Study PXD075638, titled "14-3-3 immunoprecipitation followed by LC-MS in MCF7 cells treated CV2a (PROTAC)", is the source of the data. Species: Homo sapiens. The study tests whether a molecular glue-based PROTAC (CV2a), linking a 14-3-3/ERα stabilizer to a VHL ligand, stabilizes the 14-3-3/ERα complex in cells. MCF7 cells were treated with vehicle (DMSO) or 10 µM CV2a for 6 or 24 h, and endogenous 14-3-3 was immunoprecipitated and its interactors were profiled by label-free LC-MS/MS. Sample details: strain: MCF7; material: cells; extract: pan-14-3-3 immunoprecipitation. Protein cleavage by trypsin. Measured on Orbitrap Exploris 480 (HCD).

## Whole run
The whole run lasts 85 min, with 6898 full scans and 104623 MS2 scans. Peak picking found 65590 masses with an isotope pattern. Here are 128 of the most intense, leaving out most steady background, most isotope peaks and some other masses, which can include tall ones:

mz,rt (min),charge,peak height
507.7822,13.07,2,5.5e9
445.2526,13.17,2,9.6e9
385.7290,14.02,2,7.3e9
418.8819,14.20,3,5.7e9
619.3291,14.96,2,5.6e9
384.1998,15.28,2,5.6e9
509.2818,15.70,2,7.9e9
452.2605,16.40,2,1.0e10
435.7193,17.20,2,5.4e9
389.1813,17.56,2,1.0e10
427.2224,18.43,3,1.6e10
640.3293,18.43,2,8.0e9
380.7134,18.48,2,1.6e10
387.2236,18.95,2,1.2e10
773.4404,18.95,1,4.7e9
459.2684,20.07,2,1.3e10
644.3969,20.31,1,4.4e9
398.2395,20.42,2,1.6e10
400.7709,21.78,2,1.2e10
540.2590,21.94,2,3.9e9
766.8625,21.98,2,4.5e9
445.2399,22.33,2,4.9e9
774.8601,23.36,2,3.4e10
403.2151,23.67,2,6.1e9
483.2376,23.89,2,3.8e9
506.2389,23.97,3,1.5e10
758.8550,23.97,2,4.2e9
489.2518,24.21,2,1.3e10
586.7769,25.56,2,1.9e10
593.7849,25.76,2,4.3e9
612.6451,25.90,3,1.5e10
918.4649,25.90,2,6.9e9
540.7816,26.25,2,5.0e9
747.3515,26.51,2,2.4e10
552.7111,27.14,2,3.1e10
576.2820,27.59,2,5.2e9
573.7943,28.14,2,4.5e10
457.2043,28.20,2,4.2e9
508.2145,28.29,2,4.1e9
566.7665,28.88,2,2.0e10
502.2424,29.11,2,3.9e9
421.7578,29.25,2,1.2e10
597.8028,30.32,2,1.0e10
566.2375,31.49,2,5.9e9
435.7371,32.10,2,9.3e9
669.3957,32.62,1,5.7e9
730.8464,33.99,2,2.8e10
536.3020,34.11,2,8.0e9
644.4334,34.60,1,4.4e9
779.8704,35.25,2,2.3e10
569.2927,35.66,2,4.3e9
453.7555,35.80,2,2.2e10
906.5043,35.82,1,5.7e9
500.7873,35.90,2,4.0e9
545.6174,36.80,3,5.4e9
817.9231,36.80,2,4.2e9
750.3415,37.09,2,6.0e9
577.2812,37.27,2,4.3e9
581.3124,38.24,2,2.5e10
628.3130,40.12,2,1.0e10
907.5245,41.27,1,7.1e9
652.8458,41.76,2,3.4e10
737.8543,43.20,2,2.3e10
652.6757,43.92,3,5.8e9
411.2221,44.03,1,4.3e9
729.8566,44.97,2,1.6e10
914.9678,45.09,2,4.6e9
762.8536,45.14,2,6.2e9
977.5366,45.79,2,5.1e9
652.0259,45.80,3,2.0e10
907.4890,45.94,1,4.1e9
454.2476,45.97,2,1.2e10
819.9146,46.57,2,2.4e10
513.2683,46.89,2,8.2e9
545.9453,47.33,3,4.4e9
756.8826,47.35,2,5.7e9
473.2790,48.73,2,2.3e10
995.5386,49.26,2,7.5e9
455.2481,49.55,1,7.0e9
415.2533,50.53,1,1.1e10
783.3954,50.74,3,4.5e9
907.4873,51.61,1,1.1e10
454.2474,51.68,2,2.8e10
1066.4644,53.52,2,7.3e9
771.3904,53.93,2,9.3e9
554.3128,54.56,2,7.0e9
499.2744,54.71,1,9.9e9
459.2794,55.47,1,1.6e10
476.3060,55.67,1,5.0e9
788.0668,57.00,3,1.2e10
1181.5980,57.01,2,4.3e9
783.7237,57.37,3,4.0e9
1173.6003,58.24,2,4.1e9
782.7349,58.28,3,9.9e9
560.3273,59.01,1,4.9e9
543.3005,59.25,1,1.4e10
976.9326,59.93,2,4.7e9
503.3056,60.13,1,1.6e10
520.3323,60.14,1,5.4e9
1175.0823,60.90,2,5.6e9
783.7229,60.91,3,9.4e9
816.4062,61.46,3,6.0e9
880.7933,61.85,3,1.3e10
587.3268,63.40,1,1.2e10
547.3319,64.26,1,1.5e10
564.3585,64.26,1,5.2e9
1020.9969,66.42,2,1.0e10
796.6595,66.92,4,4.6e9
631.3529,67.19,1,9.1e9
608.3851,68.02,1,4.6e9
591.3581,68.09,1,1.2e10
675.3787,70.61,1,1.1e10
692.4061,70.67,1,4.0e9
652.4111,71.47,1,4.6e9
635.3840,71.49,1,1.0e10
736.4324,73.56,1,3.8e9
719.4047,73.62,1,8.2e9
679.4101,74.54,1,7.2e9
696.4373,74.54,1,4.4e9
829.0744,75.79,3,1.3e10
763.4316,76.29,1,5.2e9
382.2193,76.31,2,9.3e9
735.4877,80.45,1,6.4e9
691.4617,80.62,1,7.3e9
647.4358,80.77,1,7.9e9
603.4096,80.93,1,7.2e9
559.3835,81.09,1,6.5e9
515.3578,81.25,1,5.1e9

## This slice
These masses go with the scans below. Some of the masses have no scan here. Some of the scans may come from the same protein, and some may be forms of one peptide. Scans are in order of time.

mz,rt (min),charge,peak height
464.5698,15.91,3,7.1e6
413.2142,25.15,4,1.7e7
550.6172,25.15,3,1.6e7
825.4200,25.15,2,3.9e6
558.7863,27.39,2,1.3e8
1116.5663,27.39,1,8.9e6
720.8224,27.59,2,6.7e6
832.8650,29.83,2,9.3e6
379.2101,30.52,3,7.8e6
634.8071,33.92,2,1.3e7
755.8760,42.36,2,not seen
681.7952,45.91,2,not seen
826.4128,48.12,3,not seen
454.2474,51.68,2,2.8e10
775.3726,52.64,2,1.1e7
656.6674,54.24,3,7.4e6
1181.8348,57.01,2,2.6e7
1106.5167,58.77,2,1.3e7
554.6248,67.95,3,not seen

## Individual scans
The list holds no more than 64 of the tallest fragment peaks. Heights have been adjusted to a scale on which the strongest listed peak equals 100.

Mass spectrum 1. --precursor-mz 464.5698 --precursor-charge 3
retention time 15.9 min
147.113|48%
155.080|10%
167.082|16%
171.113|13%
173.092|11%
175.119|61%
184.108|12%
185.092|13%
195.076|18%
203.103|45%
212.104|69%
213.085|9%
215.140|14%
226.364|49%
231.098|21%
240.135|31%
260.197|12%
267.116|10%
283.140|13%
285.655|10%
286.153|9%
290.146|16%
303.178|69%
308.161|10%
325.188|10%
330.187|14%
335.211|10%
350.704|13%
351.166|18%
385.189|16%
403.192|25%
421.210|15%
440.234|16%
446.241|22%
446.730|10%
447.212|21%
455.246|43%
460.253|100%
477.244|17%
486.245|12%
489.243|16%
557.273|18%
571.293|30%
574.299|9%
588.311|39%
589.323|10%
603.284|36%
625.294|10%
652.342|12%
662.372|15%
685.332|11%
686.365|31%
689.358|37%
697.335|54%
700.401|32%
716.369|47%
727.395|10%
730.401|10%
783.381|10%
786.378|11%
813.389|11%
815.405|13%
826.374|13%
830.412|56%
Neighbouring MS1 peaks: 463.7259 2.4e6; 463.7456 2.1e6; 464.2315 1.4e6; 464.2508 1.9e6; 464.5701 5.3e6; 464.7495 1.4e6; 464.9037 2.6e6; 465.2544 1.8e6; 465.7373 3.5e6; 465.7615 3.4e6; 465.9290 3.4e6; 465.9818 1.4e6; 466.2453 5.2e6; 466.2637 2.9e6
Top candidate: EKYPGQTQGLDR [99%]
Peak assignments: 175.119 = y1; 240.135 = b2-H2O; 283.140 = int. PGQ; 285.655 = y5-H2O++; 290.146 = y2; 421.210 = b3; 446.241 = int. KYPG; 460.253 = y4; 477.244 = y9-H2O++; 486.245 = y9++; 557.273 = b5-H2O; 588.311 = y5; 685.332 = b6-H2O; 689.358 = y6; 786.378 = b7-H2O

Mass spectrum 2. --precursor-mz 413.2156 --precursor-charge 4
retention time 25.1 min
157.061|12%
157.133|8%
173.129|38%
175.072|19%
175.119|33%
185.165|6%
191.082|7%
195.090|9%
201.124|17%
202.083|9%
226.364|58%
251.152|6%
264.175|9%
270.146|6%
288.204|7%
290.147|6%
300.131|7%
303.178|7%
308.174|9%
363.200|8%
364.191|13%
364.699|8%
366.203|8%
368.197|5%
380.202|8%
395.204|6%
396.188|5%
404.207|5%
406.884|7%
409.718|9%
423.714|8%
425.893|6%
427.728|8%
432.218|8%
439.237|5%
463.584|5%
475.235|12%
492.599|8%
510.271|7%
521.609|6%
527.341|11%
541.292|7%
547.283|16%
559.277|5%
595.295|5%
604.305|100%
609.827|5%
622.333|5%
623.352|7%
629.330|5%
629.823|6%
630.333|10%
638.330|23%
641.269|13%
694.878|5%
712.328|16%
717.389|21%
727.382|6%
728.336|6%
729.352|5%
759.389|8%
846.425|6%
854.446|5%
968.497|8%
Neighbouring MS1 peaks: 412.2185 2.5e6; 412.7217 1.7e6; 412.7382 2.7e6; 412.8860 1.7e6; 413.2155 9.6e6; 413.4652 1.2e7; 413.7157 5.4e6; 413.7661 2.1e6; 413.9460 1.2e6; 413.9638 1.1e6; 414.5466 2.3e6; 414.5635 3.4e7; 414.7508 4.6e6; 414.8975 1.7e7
Top candidate: SSSLGHLNHLGGSLDR [99%]
Peak assignments: 157.061 = b2-H2O; 173.129 = int. SL-CO; 175.072 = b2; 175.119 = y1; 195.090 = int. GH; 201.124 = int. SL; 202.083 = int. GGS; 251.152 = int. HL; 290.147 = y2; 308.174 = int. LGH; 395.204 = int. SLGH; 406.884 = y11+++; 425.893 = y12+++; 427.728 = y8++; 463.584 = y13+++; 492.599 = y14+++; 521.609 = y15+++; 541.292 = y10++; 547.283 = y5; 604.305 = y6; 609.827 = y11++; 629.330 = y12-H2O++; 629.823 = y12-NH3++; 638.330 = y12++; 694.878 = y13++; 717.389 = y7; 729.352 = b15-H2O++; 854.446 = y8; 968.497 = y9

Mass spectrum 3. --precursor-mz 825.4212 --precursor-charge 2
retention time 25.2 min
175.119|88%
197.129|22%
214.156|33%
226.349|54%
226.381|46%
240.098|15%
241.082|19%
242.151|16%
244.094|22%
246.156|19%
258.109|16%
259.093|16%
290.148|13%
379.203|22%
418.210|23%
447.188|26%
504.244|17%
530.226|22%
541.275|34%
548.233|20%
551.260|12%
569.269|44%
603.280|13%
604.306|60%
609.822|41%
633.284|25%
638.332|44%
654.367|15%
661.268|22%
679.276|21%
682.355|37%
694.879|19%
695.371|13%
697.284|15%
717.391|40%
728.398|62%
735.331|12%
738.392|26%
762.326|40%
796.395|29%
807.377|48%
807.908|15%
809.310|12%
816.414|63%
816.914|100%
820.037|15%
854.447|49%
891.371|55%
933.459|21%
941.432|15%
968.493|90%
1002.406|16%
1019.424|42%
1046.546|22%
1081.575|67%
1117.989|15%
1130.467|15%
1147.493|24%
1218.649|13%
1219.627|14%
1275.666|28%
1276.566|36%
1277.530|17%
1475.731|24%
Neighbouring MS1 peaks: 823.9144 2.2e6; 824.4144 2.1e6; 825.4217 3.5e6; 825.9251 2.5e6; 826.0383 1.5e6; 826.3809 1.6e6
Same neutral mass as scan 2, at another charge and at about the same time. Shared peaks include scan 2's y2, y6, y7, y8, y9, y11++, y12++ and y13++.
Top candidate: SSSLGHLNHLGGSLDR [99%]
Peak assignments: 175.119 = y1; 244.094 = b3-H2O; 290.148 = y2; 541.275 = a6; 551.260 = b6-H2O; 569.269 = b6; 604.306 = y6; 609.822 = y11++; 638.332 = y12++; 682.355 = b7; 694.879 = y13++; 717.391 = y7; 738.392 = y14++; 796.395 = b8; 816.414 = p-H2O++; 816.914 = p-NH3++; 854.447 = y8; 933.459 = b9; 968.493 = y9; 1046.546 = b10; 1081.575 = y10; 1218.649 = y11; 1275.666 = y12; 1475.731 = b15

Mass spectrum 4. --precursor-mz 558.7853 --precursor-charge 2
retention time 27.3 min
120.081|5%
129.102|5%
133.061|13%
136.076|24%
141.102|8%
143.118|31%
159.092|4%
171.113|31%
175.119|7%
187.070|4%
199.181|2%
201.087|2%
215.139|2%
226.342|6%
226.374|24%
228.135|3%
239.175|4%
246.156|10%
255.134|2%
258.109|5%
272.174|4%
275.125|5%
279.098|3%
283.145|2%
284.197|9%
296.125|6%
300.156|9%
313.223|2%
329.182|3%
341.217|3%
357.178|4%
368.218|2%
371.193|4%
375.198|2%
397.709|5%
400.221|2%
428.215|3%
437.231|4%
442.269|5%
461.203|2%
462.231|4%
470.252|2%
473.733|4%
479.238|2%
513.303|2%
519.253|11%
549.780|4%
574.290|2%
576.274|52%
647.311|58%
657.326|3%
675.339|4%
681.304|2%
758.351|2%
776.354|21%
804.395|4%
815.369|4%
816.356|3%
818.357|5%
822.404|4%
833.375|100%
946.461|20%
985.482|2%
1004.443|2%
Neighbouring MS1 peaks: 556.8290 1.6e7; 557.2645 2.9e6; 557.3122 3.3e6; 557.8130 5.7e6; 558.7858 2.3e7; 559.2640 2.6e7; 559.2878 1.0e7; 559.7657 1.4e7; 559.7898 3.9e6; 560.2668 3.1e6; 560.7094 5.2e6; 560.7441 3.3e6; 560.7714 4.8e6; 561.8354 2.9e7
Top candidate: GLLGEAGGSEAR [99%]
Peak assignments: 143.118 = a2; 171.113 = b2; 175.119 = y1; 187.070 = int. GE; 201.087 = int. EA; 246.156 = y2; 258.109 = int. GEA; 284.197 = b3; 300.156 = int. LGE; 313.223 = a4; 341.217 = b4; 371.193 = int. LGEA; 375.198 = y3; 462.231 = y4; 473.733 = y10++; 519.253 = y5; 549.780 = p-H2O++; 576.274 = y6; 647.311 = y7; 776.354 = y8; 815.369 = y9-H2O; 816.356 = y9-NH3; 833.375 = y9; 946.461 = y10

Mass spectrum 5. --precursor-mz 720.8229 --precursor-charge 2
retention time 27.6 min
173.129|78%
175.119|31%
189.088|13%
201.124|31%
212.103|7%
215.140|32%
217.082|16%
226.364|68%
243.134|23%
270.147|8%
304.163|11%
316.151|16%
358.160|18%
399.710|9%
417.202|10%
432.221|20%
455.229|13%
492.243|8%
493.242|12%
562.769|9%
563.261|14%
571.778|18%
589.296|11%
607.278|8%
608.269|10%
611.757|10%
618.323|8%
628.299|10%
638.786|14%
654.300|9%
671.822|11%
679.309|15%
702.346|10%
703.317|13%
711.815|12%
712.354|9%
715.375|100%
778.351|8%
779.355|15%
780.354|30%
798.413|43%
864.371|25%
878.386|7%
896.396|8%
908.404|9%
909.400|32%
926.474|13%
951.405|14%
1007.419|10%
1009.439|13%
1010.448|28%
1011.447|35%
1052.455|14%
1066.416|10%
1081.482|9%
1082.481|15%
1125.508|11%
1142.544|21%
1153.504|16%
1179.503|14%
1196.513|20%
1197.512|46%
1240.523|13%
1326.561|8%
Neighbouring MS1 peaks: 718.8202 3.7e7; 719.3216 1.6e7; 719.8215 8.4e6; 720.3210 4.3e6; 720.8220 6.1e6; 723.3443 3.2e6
Top candidate: SIDTQT[+79.9663]PSVQER [99%]
Peak assignments: 173.129 = a2; 175.119 = y1; 189.088 = int. DT-CO; 201.124 = b2; 217.082 = int. DT; 304.163 = y2; 316.151 = b3; 399.710 = y7-H3PO4++; 417.202 = b4; 432.221 = y3; 563.261 = y9++; 571.778 = y10-H3PO4++; 611.757 = y10-H2O++; 618.323 = y5; 628.299 = b6-H3PO4; 711.815 = p-H2O++; 715.375 = y6; 798.413 = y7-H3PO4; 878.386 = y7-H2O; 896.396 = y7; 926.474 = y8-H3PO4; 1007.419 = y8-NH3; 1009.439 = b9; 1125.508 = y9; 1142.544 = y10-H3PO4; 1240.523 = y10

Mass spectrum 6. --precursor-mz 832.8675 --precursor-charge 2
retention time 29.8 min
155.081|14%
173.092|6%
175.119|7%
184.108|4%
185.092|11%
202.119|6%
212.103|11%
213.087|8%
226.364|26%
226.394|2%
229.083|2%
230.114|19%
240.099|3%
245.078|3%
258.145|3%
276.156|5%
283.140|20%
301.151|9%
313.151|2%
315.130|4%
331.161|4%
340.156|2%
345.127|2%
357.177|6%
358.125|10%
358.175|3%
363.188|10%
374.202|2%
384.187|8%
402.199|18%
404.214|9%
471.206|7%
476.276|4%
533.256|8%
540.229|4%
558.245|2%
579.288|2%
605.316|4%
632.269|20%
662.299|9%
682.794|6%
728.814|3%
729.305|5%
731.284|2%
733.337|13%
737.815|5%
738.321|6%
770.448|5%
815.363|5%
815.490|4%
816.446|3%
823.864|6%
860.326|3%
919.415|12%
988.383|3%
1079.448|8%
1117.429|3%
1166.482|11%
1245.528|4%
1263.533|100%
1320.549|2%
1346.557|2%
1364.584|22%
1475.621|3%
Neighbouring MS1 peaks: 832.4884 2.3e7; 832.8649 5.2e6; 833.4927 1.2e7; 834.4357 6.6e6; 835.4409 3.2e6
Top candidate: ATQTPSC[+57.0215]WAEEGAEK [99%]
Peak assignments: 155.081 = b2-H2O; 173.092 = b2; 185.092 = int. PS; 202.119 = int. TQ-CO; 212.103 = int. TQ-H2O; 230.114 = int. TQ; 258.145 = y2-H2O; 276.156 = y2; 283.140 = b3-H2O; 301.151 = b3; 313.151 = int. TQT-H2O; 331.161 = int. TQT; 374.202 = a4; 384.187 = b4-H2O; 402.199 = b4; 404.214 = y4; 533.256 = y5; 540.229 = y9++; 632.269 = y11++; 662.299 = y6; 682.794 = y12++; 731.284 = int. PSC[+57.0215]WAE; 733.337 = y7; 737.815 = y13-H2O++; 738.321 = y13-H2O++ M+1; 823.864 = p-H2O++; 919.415 = y8; 1079.448 = y9; 1166.482 = y10; 1245.528 = y11-H2O; 1263.533 = y11; 1364.584 = y12; 1475.621 = y13-NH3

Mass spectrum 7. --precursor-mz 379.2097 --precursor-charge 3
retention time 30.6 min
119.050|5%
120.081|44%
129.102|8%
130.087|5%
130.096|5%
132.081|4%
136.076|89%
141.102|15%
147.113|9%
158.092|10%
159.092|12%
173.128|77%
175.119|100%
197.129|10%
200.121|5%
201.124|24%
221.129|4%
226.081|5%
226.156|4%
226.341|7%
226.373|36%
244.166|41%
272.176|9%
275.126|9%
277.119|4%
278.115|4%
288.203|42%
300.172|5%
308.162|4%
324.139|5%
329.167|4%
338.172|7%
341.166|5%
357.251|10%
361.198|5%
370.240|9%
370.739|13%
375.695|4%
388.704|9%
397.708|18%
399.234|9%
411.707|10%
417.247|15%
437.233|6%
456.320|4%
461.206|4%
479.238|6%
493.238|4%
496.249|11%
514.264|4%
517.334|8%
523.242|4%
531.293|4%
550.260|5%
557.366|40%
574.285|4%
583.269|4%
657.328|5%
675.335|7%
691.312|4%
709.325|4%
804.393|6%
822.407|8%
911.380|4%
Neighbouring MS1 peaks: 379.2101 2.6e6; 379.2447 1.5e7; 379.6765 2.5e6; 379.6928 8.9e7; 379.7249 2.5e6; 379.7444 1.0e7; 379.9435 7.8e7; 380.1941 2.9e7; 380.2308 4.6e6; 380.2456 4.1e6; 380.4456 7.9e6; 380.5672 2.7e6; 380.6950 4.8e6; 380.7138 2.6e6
Top candidate: RELFEERR isolated at M+1 [65%]
Peak assignments: 120.081 = F immonium; 158.092 = y1-NH3; 175.119 = y1; 200.121 = b3++; 329.167 = b5-H2O++; 338.172 = b5++; 399.234 = b3; 657.328 = b5-H2O; 675.335 = b5; 804.393 = b6

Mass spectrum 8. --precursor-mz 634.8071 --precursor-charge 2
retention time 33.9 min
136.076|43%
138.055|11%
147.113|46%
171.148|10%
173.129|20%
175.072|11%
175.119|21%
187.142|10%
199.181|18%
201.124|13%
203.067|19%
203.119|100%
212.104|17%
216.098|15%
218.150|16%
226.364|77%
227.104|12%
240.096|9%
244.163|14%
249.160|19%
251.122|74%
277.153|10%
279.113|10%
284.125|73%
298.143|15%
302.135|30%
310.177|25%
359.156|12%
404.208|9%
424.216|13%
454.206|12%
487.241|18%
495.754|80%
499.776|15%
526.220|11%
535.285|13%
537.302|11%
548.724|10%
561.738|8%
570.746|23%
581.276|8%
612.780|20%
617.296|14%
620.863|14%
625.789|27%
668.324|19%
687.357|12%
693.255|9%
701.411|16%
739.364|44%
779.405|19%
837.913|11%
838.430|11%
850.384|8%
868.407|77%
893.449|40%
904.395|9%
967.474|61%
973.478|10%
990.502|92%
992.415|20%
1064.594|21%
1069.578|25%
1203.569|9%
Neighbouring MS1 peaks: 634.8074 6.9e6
Top candidate: FMPNNQLNYK [99%]
Peak assignments: 136.076 = Y immonium; 147.113 = y1; 251.122 = a2; 279.113 = b2; 310.177 = y2; 424.216 = y3; 454.206 = int. PNNQ; 487.241 = y8-NH3++; 495.754 = y8++; 537.302 = y4; 779.405 = y6; 893.449 = y7; 973.478 = y8-NH3; 990.502 = y8

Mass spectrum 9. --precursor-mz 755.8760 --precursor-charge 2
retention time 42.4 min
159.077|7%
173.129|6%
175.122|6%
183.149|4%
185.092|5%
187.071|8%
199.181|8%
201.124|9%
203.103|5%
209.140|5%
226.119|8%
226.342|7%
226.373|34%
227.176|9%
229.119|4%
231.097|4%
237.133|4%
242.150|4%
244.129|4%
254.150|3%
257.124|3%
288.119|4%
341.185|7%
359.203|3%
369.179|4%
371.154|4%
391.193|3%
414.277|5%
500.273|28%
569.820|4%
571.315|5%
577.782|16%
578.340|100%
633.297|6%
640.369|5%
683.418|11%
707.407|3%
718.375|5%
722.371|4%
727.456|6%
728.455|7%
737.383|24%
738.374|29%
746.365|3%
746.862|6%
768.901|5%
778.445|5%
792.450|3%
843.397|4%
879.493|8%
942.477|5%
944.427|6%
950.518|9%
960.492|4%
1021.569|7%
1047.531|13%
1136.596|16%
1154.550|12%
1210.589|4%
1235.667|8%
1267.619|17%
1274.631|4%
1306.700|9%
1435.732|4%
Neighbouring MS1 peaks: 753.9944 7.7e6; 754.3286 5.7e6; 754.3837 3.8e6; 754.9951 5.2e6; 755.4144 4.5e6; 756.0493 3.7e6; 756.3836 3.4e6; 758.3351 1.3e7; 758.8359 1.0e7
Top candidate: DKGYSELDIVSER [90%]
Peak assignments: 175.122 = y1; 226.119 = b2-H2O; 244.129 = b2; 391.193 = y3; 718.375 = y6; 746.862 = p-H2O++; 942.477 = y8-H2O; 960.492 = y8; 1047.531 = y9; 1210.589 = y10; 1267.619 = y11

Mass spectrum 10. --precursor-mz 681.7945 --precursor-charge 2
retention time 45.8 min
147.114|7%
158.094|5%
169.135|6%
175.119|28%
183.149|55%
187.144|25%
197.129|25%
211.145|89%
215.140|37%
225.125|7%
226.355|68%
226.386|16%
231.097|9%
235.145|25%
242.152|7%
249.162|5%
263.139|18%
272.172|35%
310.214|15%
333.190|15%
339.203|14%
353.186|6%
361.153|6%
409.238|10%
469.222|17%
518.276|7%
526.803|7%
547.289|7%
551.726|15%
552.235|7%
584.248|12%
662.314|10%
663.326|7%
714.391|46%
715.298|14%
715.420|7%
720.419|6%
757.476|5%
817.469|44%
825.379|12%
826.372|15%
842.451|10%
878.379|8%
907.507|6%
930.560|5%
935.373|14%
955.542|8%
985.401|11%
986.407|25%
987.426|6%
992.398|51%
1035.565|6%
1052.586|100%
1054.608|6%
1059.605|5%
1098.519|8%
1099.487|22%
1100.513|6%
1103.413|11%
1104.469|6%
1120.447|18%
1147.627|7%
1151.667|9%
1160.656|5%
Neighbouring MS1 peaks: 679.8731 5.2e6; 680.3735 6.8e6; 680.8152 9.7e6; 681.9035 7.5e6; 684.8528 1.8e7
Top candidate: EIQGGYMDMYR [99%]
Peak assignments: 158.094 = y1-NH3; 175.119 = y1; 215.140 = a2; 225.125 = b2-H2O; 353.186 = b3-H2O; 469.222 = y3; 551.726 = y9-H2O++; 584.248 = y4; 715.298 = y5; 935.373 = y7; 992.398 = y8; 1103.413 = y9-NH3; 1120.447 = y9

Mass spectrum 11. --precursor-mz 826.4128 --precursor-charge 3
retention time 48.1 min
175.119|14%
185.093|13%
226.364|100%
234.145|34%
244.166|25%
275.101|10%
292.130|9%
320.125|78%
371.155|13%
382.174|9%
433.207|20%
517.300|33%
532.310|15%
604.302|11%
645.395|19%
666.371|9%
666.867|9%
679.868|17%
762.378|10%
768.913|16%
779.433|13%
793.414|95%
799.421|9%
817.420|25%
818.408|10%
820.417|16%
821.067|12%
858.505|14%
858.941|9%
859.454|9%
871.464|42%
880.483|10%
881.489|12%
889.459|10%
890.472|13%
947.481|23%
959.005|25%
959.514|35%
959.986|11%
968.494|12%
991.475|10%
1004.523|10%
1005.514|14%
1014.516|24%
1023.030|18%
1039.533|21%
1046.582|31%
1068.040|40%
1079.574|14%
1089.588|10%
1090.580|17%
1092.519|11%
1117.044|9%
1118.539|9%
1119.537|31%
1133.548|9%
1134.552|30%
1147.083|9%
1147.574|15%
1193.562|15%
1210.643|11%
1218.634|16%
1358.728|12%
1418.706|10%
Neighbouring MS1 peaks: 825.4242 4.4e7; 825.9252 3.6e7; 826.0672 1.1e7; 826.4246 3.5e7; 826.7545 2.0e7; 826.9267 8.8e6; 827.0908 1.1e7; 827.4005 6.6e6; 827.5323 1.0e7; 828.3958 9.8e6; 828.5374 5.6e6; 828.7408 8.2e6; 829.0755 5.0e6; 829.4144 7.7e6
Relative to scan 2, the neutral mass is about 827.38 Da heavier. Shared peaks include that scan's y1, y6 and y9.
Top candidate: SPGTGPSPFSSSLGHLNHLGGSLDR [90%]
Peak assignments: 175.119 = y1; 185.093 = b2; 382.174 = b5-H2O; 604.302 = y6; 820.417 = p-H2O+++; 947.481 = y18++; 968.494 = y9; 1039.533 = y20++; 1068.040 = y21++; 1118.539 = y22++; 1147.083 = y23++; 1218.634 = y11

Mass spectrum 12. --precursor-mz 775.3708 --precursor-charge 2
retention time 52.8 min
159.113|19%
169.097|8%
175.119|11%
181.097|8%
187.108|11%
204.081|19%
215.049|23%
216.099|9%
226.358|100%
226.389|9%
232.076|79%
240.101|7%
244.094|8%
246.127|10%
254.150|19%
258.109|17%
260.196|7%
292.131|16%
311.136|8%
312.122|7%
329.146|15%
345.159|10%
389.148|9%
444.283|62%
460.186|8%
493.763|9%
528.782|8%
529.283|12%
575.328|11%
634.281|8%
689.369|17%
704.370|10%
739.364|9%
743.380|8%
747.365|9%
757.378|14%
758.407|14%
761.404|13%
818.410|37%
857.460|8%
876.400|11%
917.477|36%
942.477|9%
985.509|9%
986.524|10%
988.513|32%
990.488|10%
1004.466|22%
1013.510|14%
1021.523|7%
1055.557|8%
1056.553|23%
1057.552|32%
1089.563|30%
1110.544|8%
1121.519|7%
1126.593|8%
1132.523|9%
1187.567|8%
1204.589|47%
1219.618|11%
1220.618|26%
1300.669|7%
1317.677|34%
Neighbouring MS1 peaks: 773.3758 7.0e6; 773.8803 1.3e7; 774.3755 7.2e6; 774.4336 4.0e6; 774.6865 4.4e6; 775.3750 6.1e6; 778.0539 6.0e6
Top candidate: unknown
A peptide near this m/z would explain some peaks: AC[+57.0215]LDTAVENMPSLK [z=2] - 232.076 = b2; 260.196 = y2; 345.159 = b3; 444.283 = y4; 460.186 = b4; 689.369 = y6; 818.410 = y7; 917.477 = y8; 988.513 = y9; 1089.563 = y10; 1204.589 = y11; 1317.677 = y12

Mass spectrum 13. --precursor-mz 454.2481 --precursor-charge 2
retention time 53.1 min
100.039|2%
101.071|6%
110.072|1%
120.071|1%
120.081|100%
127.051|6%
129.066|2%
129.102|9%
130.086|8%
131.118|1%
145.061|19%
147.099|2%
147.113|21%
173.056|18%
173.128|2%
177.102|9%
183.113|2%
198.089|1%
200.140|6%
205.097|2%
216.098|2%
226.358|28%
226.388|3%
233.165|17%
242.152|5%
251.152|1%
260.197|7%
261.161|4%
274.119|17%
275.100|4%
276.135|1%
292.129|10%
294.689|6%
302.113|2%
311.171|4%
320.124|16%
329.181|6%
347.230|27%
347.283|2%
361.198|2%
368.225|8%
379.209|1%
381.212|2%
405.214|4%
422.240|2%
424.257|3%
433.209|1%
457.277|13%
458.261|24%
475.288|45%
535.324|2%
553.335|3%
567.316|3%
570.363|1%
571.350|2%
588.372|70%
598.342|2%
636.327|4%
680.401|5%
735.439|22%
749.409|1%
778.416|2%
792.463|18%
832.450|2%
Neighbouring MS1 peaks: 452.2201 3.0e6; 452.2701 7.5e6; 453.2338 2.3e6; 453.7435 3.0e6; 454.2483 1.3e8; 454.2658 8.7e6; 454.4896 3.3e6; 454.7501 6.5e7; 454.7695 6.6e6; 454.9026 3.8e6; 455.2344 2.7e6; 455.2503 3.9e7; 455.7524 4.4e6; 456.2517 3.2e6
Top candidate: DGLSLQFK [60%]
Peak assignments: 101.071 = Q immonium; 120.081 = F immonium; 129.102 = y1-H2O; 130.086 = y1-NH3; 145.061 = a2; 147.113 = y1; 173.056 = b2; 311.171 = int. SLQ-H2O; 329.181 = int. SLQ; 368.225 = y6++; 405.214 = y3-NH3; 422.240 = y3; 535.324 = y4; 735.439 = y6; 792.463 = y7

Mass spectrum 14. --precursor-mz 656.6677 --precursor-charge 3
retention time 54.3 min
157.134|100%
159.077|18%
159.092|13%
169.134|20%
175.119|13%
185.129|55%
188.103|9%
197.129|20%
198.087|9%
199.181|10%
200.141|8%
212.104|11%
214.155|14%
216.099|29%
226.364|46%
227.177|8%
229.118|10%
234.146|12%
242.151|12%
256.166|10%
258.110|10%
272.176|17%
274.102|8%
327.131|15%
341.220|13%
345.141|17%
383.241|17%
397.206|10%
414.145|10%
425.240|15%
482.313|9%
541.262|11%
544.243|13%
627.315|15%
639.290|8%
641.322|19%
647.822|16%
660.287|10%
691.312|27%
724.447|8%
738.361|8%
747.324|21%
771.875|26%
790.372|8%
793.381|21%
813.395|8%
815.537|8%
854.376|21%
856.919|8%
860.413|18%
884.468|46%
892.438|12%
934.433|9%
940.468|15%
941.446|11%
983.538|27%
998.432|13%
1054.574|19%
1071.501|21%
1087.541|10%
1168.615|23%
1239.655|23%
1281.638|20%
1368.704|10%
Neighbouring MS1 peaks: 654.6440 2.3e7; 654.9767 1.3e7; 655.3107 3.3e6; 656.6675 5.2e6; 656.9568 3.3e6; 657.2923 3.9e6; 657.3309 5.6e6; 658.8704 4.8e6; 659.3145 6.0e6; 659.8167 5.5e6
Top candidate: ALASADAEANAVC[+57.0215]EIVHVK [99%]
Peak assignments: 157.134 = a2; 185.129 = b2; 256.166 = b3; 258.110 = int. ADA; 274.102 = int. SAD; 383.241 = y3; 482.313 = y4; 856.919 = y16++; 884.468 = y7; 892.438 = y17++; 940.468 = y18-NH3++; 983.538 = y8; 1054.574 = y9; 1168.615 = y10; 1239.655 = y11; 1368.704 = y12
Probable co-eluting peptide: NTEPVLDSDGSYFM[+15.9949]YSK [z=3] - 216.099 = b2; 234.146 = y2; 345.141 = b3; 397.206 = y3; 541.262 = b5; 544.243 = y4; 691.312 = y5; 854.376 = y6; 998.432 = y8

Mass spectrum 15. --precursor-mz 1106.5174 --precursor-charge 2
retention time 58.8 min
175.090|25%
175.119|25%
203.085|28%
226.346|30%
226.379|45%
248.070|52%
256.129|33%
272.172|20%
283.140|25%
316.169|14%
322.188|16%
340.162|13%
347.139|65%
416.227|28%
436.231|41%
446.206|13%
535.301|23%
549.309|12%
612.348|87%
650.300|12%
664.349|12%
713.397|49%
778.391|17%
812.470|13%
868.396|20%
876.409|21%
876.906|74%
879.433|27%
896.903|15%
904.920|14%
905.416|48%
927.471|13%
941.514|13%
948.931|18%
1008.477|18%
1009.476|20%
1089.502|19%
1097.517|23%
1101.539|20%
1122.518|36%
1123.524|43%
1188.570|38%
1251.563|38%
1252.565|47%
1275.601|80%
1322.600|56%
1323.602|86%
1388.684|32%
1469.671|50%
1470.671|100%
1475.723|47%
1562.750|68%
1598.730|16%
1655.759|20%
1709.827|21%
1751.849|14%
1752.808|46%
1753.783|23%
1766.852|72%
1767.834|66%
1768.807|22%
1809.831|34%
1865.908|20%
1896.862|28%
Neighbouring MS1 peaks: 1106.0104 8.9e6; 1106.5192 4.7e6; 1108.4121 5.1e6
Top candidate: SC[+57.0215]VVGFSSLSSC[+57.0215]EVTPVGSPR [99%]
Peak assignments: 175.119 = y1; 248.070 = b2; 272.172 = y2; 347.139 = b3; 416.227 = y4; 446.206 = b4; 612.348 = y6; 650.300 = b6; 713.397 = y7; 812.470 = y8; 941.514 = y9; 1097.517 = p-H2O++; 1101.539 = y10; 1188.570 = y11; 1275.601 = y12; 1388.684 = y13; 1475.723 = y14; 1562.750 = y15; 1709.827 = y16; 1766.852 = y17; 1865.908 = y18

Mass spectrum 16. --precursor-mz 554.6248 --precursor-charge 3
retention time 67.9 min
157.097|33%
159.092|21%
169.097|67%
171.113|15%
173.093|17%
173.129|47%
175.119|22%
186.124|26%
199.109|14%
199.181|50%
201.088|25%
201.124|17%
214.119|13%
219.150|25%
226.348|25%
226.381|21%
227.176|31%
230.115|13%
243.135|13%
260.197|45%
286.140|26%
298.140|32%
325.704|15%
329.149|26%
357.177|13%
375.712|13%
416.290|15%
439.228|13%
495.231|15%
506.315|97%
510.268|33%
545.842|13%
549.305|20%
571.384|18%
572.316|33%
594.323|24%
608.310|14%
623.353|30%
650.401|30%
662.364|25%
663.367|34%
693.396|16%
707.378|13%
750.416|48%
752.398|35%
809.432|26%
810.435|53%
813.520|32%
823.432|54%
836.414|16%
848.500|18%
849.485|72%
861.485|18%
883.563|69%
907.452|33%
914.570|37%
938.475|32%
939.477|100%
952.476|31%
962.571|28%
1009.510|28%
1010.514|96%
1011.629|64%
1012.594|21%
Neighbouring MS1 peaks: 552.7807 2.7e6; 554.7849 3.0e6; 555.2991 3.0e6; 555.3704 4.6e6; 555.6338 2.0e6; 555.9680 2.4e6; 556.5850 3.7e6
Top candidate: unknown

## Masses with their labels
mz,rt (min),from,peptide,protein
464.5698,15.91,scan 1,EKYPGQTQGLDR,SPATA2
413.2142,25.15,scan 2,SSSLGHLNHLGGSLDR,N4BP3
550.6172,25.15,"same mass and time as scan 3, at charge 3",SSSLGHLNHLGGSLDR,N4BP3
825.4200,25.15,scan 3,SSSLGHLNHLGGSLDR,N4BP3
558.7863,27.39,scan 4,GLLGEAGGSEAR,N4BP3
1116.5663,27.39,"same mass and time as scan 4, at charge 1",GLLGEAGGSEAR,N4BP3
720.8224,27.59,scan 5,SIDTQT[+79.9663]PSVQER,GLCCI1
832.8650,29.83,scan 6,ATQTPSC[+57.0215]WAEEGAEK,GLCCI1
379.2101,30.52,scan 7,RELFEERR isolated at M+1 (uncertain),"PNN, if the peptide is right"
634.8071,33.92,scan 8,FMPNNQLNYK,SPATA2
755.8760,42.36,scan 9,DKGYSELDIVSER,SPATA2
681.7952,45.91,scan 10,EIQGGYMDMYR,N4BP3
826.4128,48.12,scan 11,SPGTGPSPFSSSLGHLNHLGGSLDR,N4BP3
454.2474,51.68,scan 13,DGLSLQFK (uncertain),"RALGAPA1, if the peptide is right"
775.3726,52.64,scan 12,unknown,-
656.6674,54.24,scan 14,ALASADAEANAVC[+57.0215]EIVHVK,TIAM1
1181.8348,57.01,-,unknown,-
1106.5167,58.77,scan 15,SC[+57.0215]VVGFSSLSSC[+57.0215]EVTPVGSPR,"KRT80 (or a close relative), a contaminant"
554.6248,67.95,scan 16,unknown,-

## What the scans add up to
- Scans 1, 8 and 9: 3 peptides of Spermatogenesis-associated protein 2 (SPATA2, Q9UM82). These scans cover residues 185-197, 431-442 and 501-510 of its 520 residues.
- Scans 2, 3, 4, 10 and 11: 4 peptides of NEDD4-binding protein 3 (N4BP3, O15049). These scans cover residues 200-224, 451-462 and 506-516 of its 544 residues.
- Scans 5 and 6: 2 peptides of Glucocorticoid-induced transcript 1 protein (GLCCI1, Q86VQ1). These scans cover residues 201-215 and 345-356 of its 547 residues.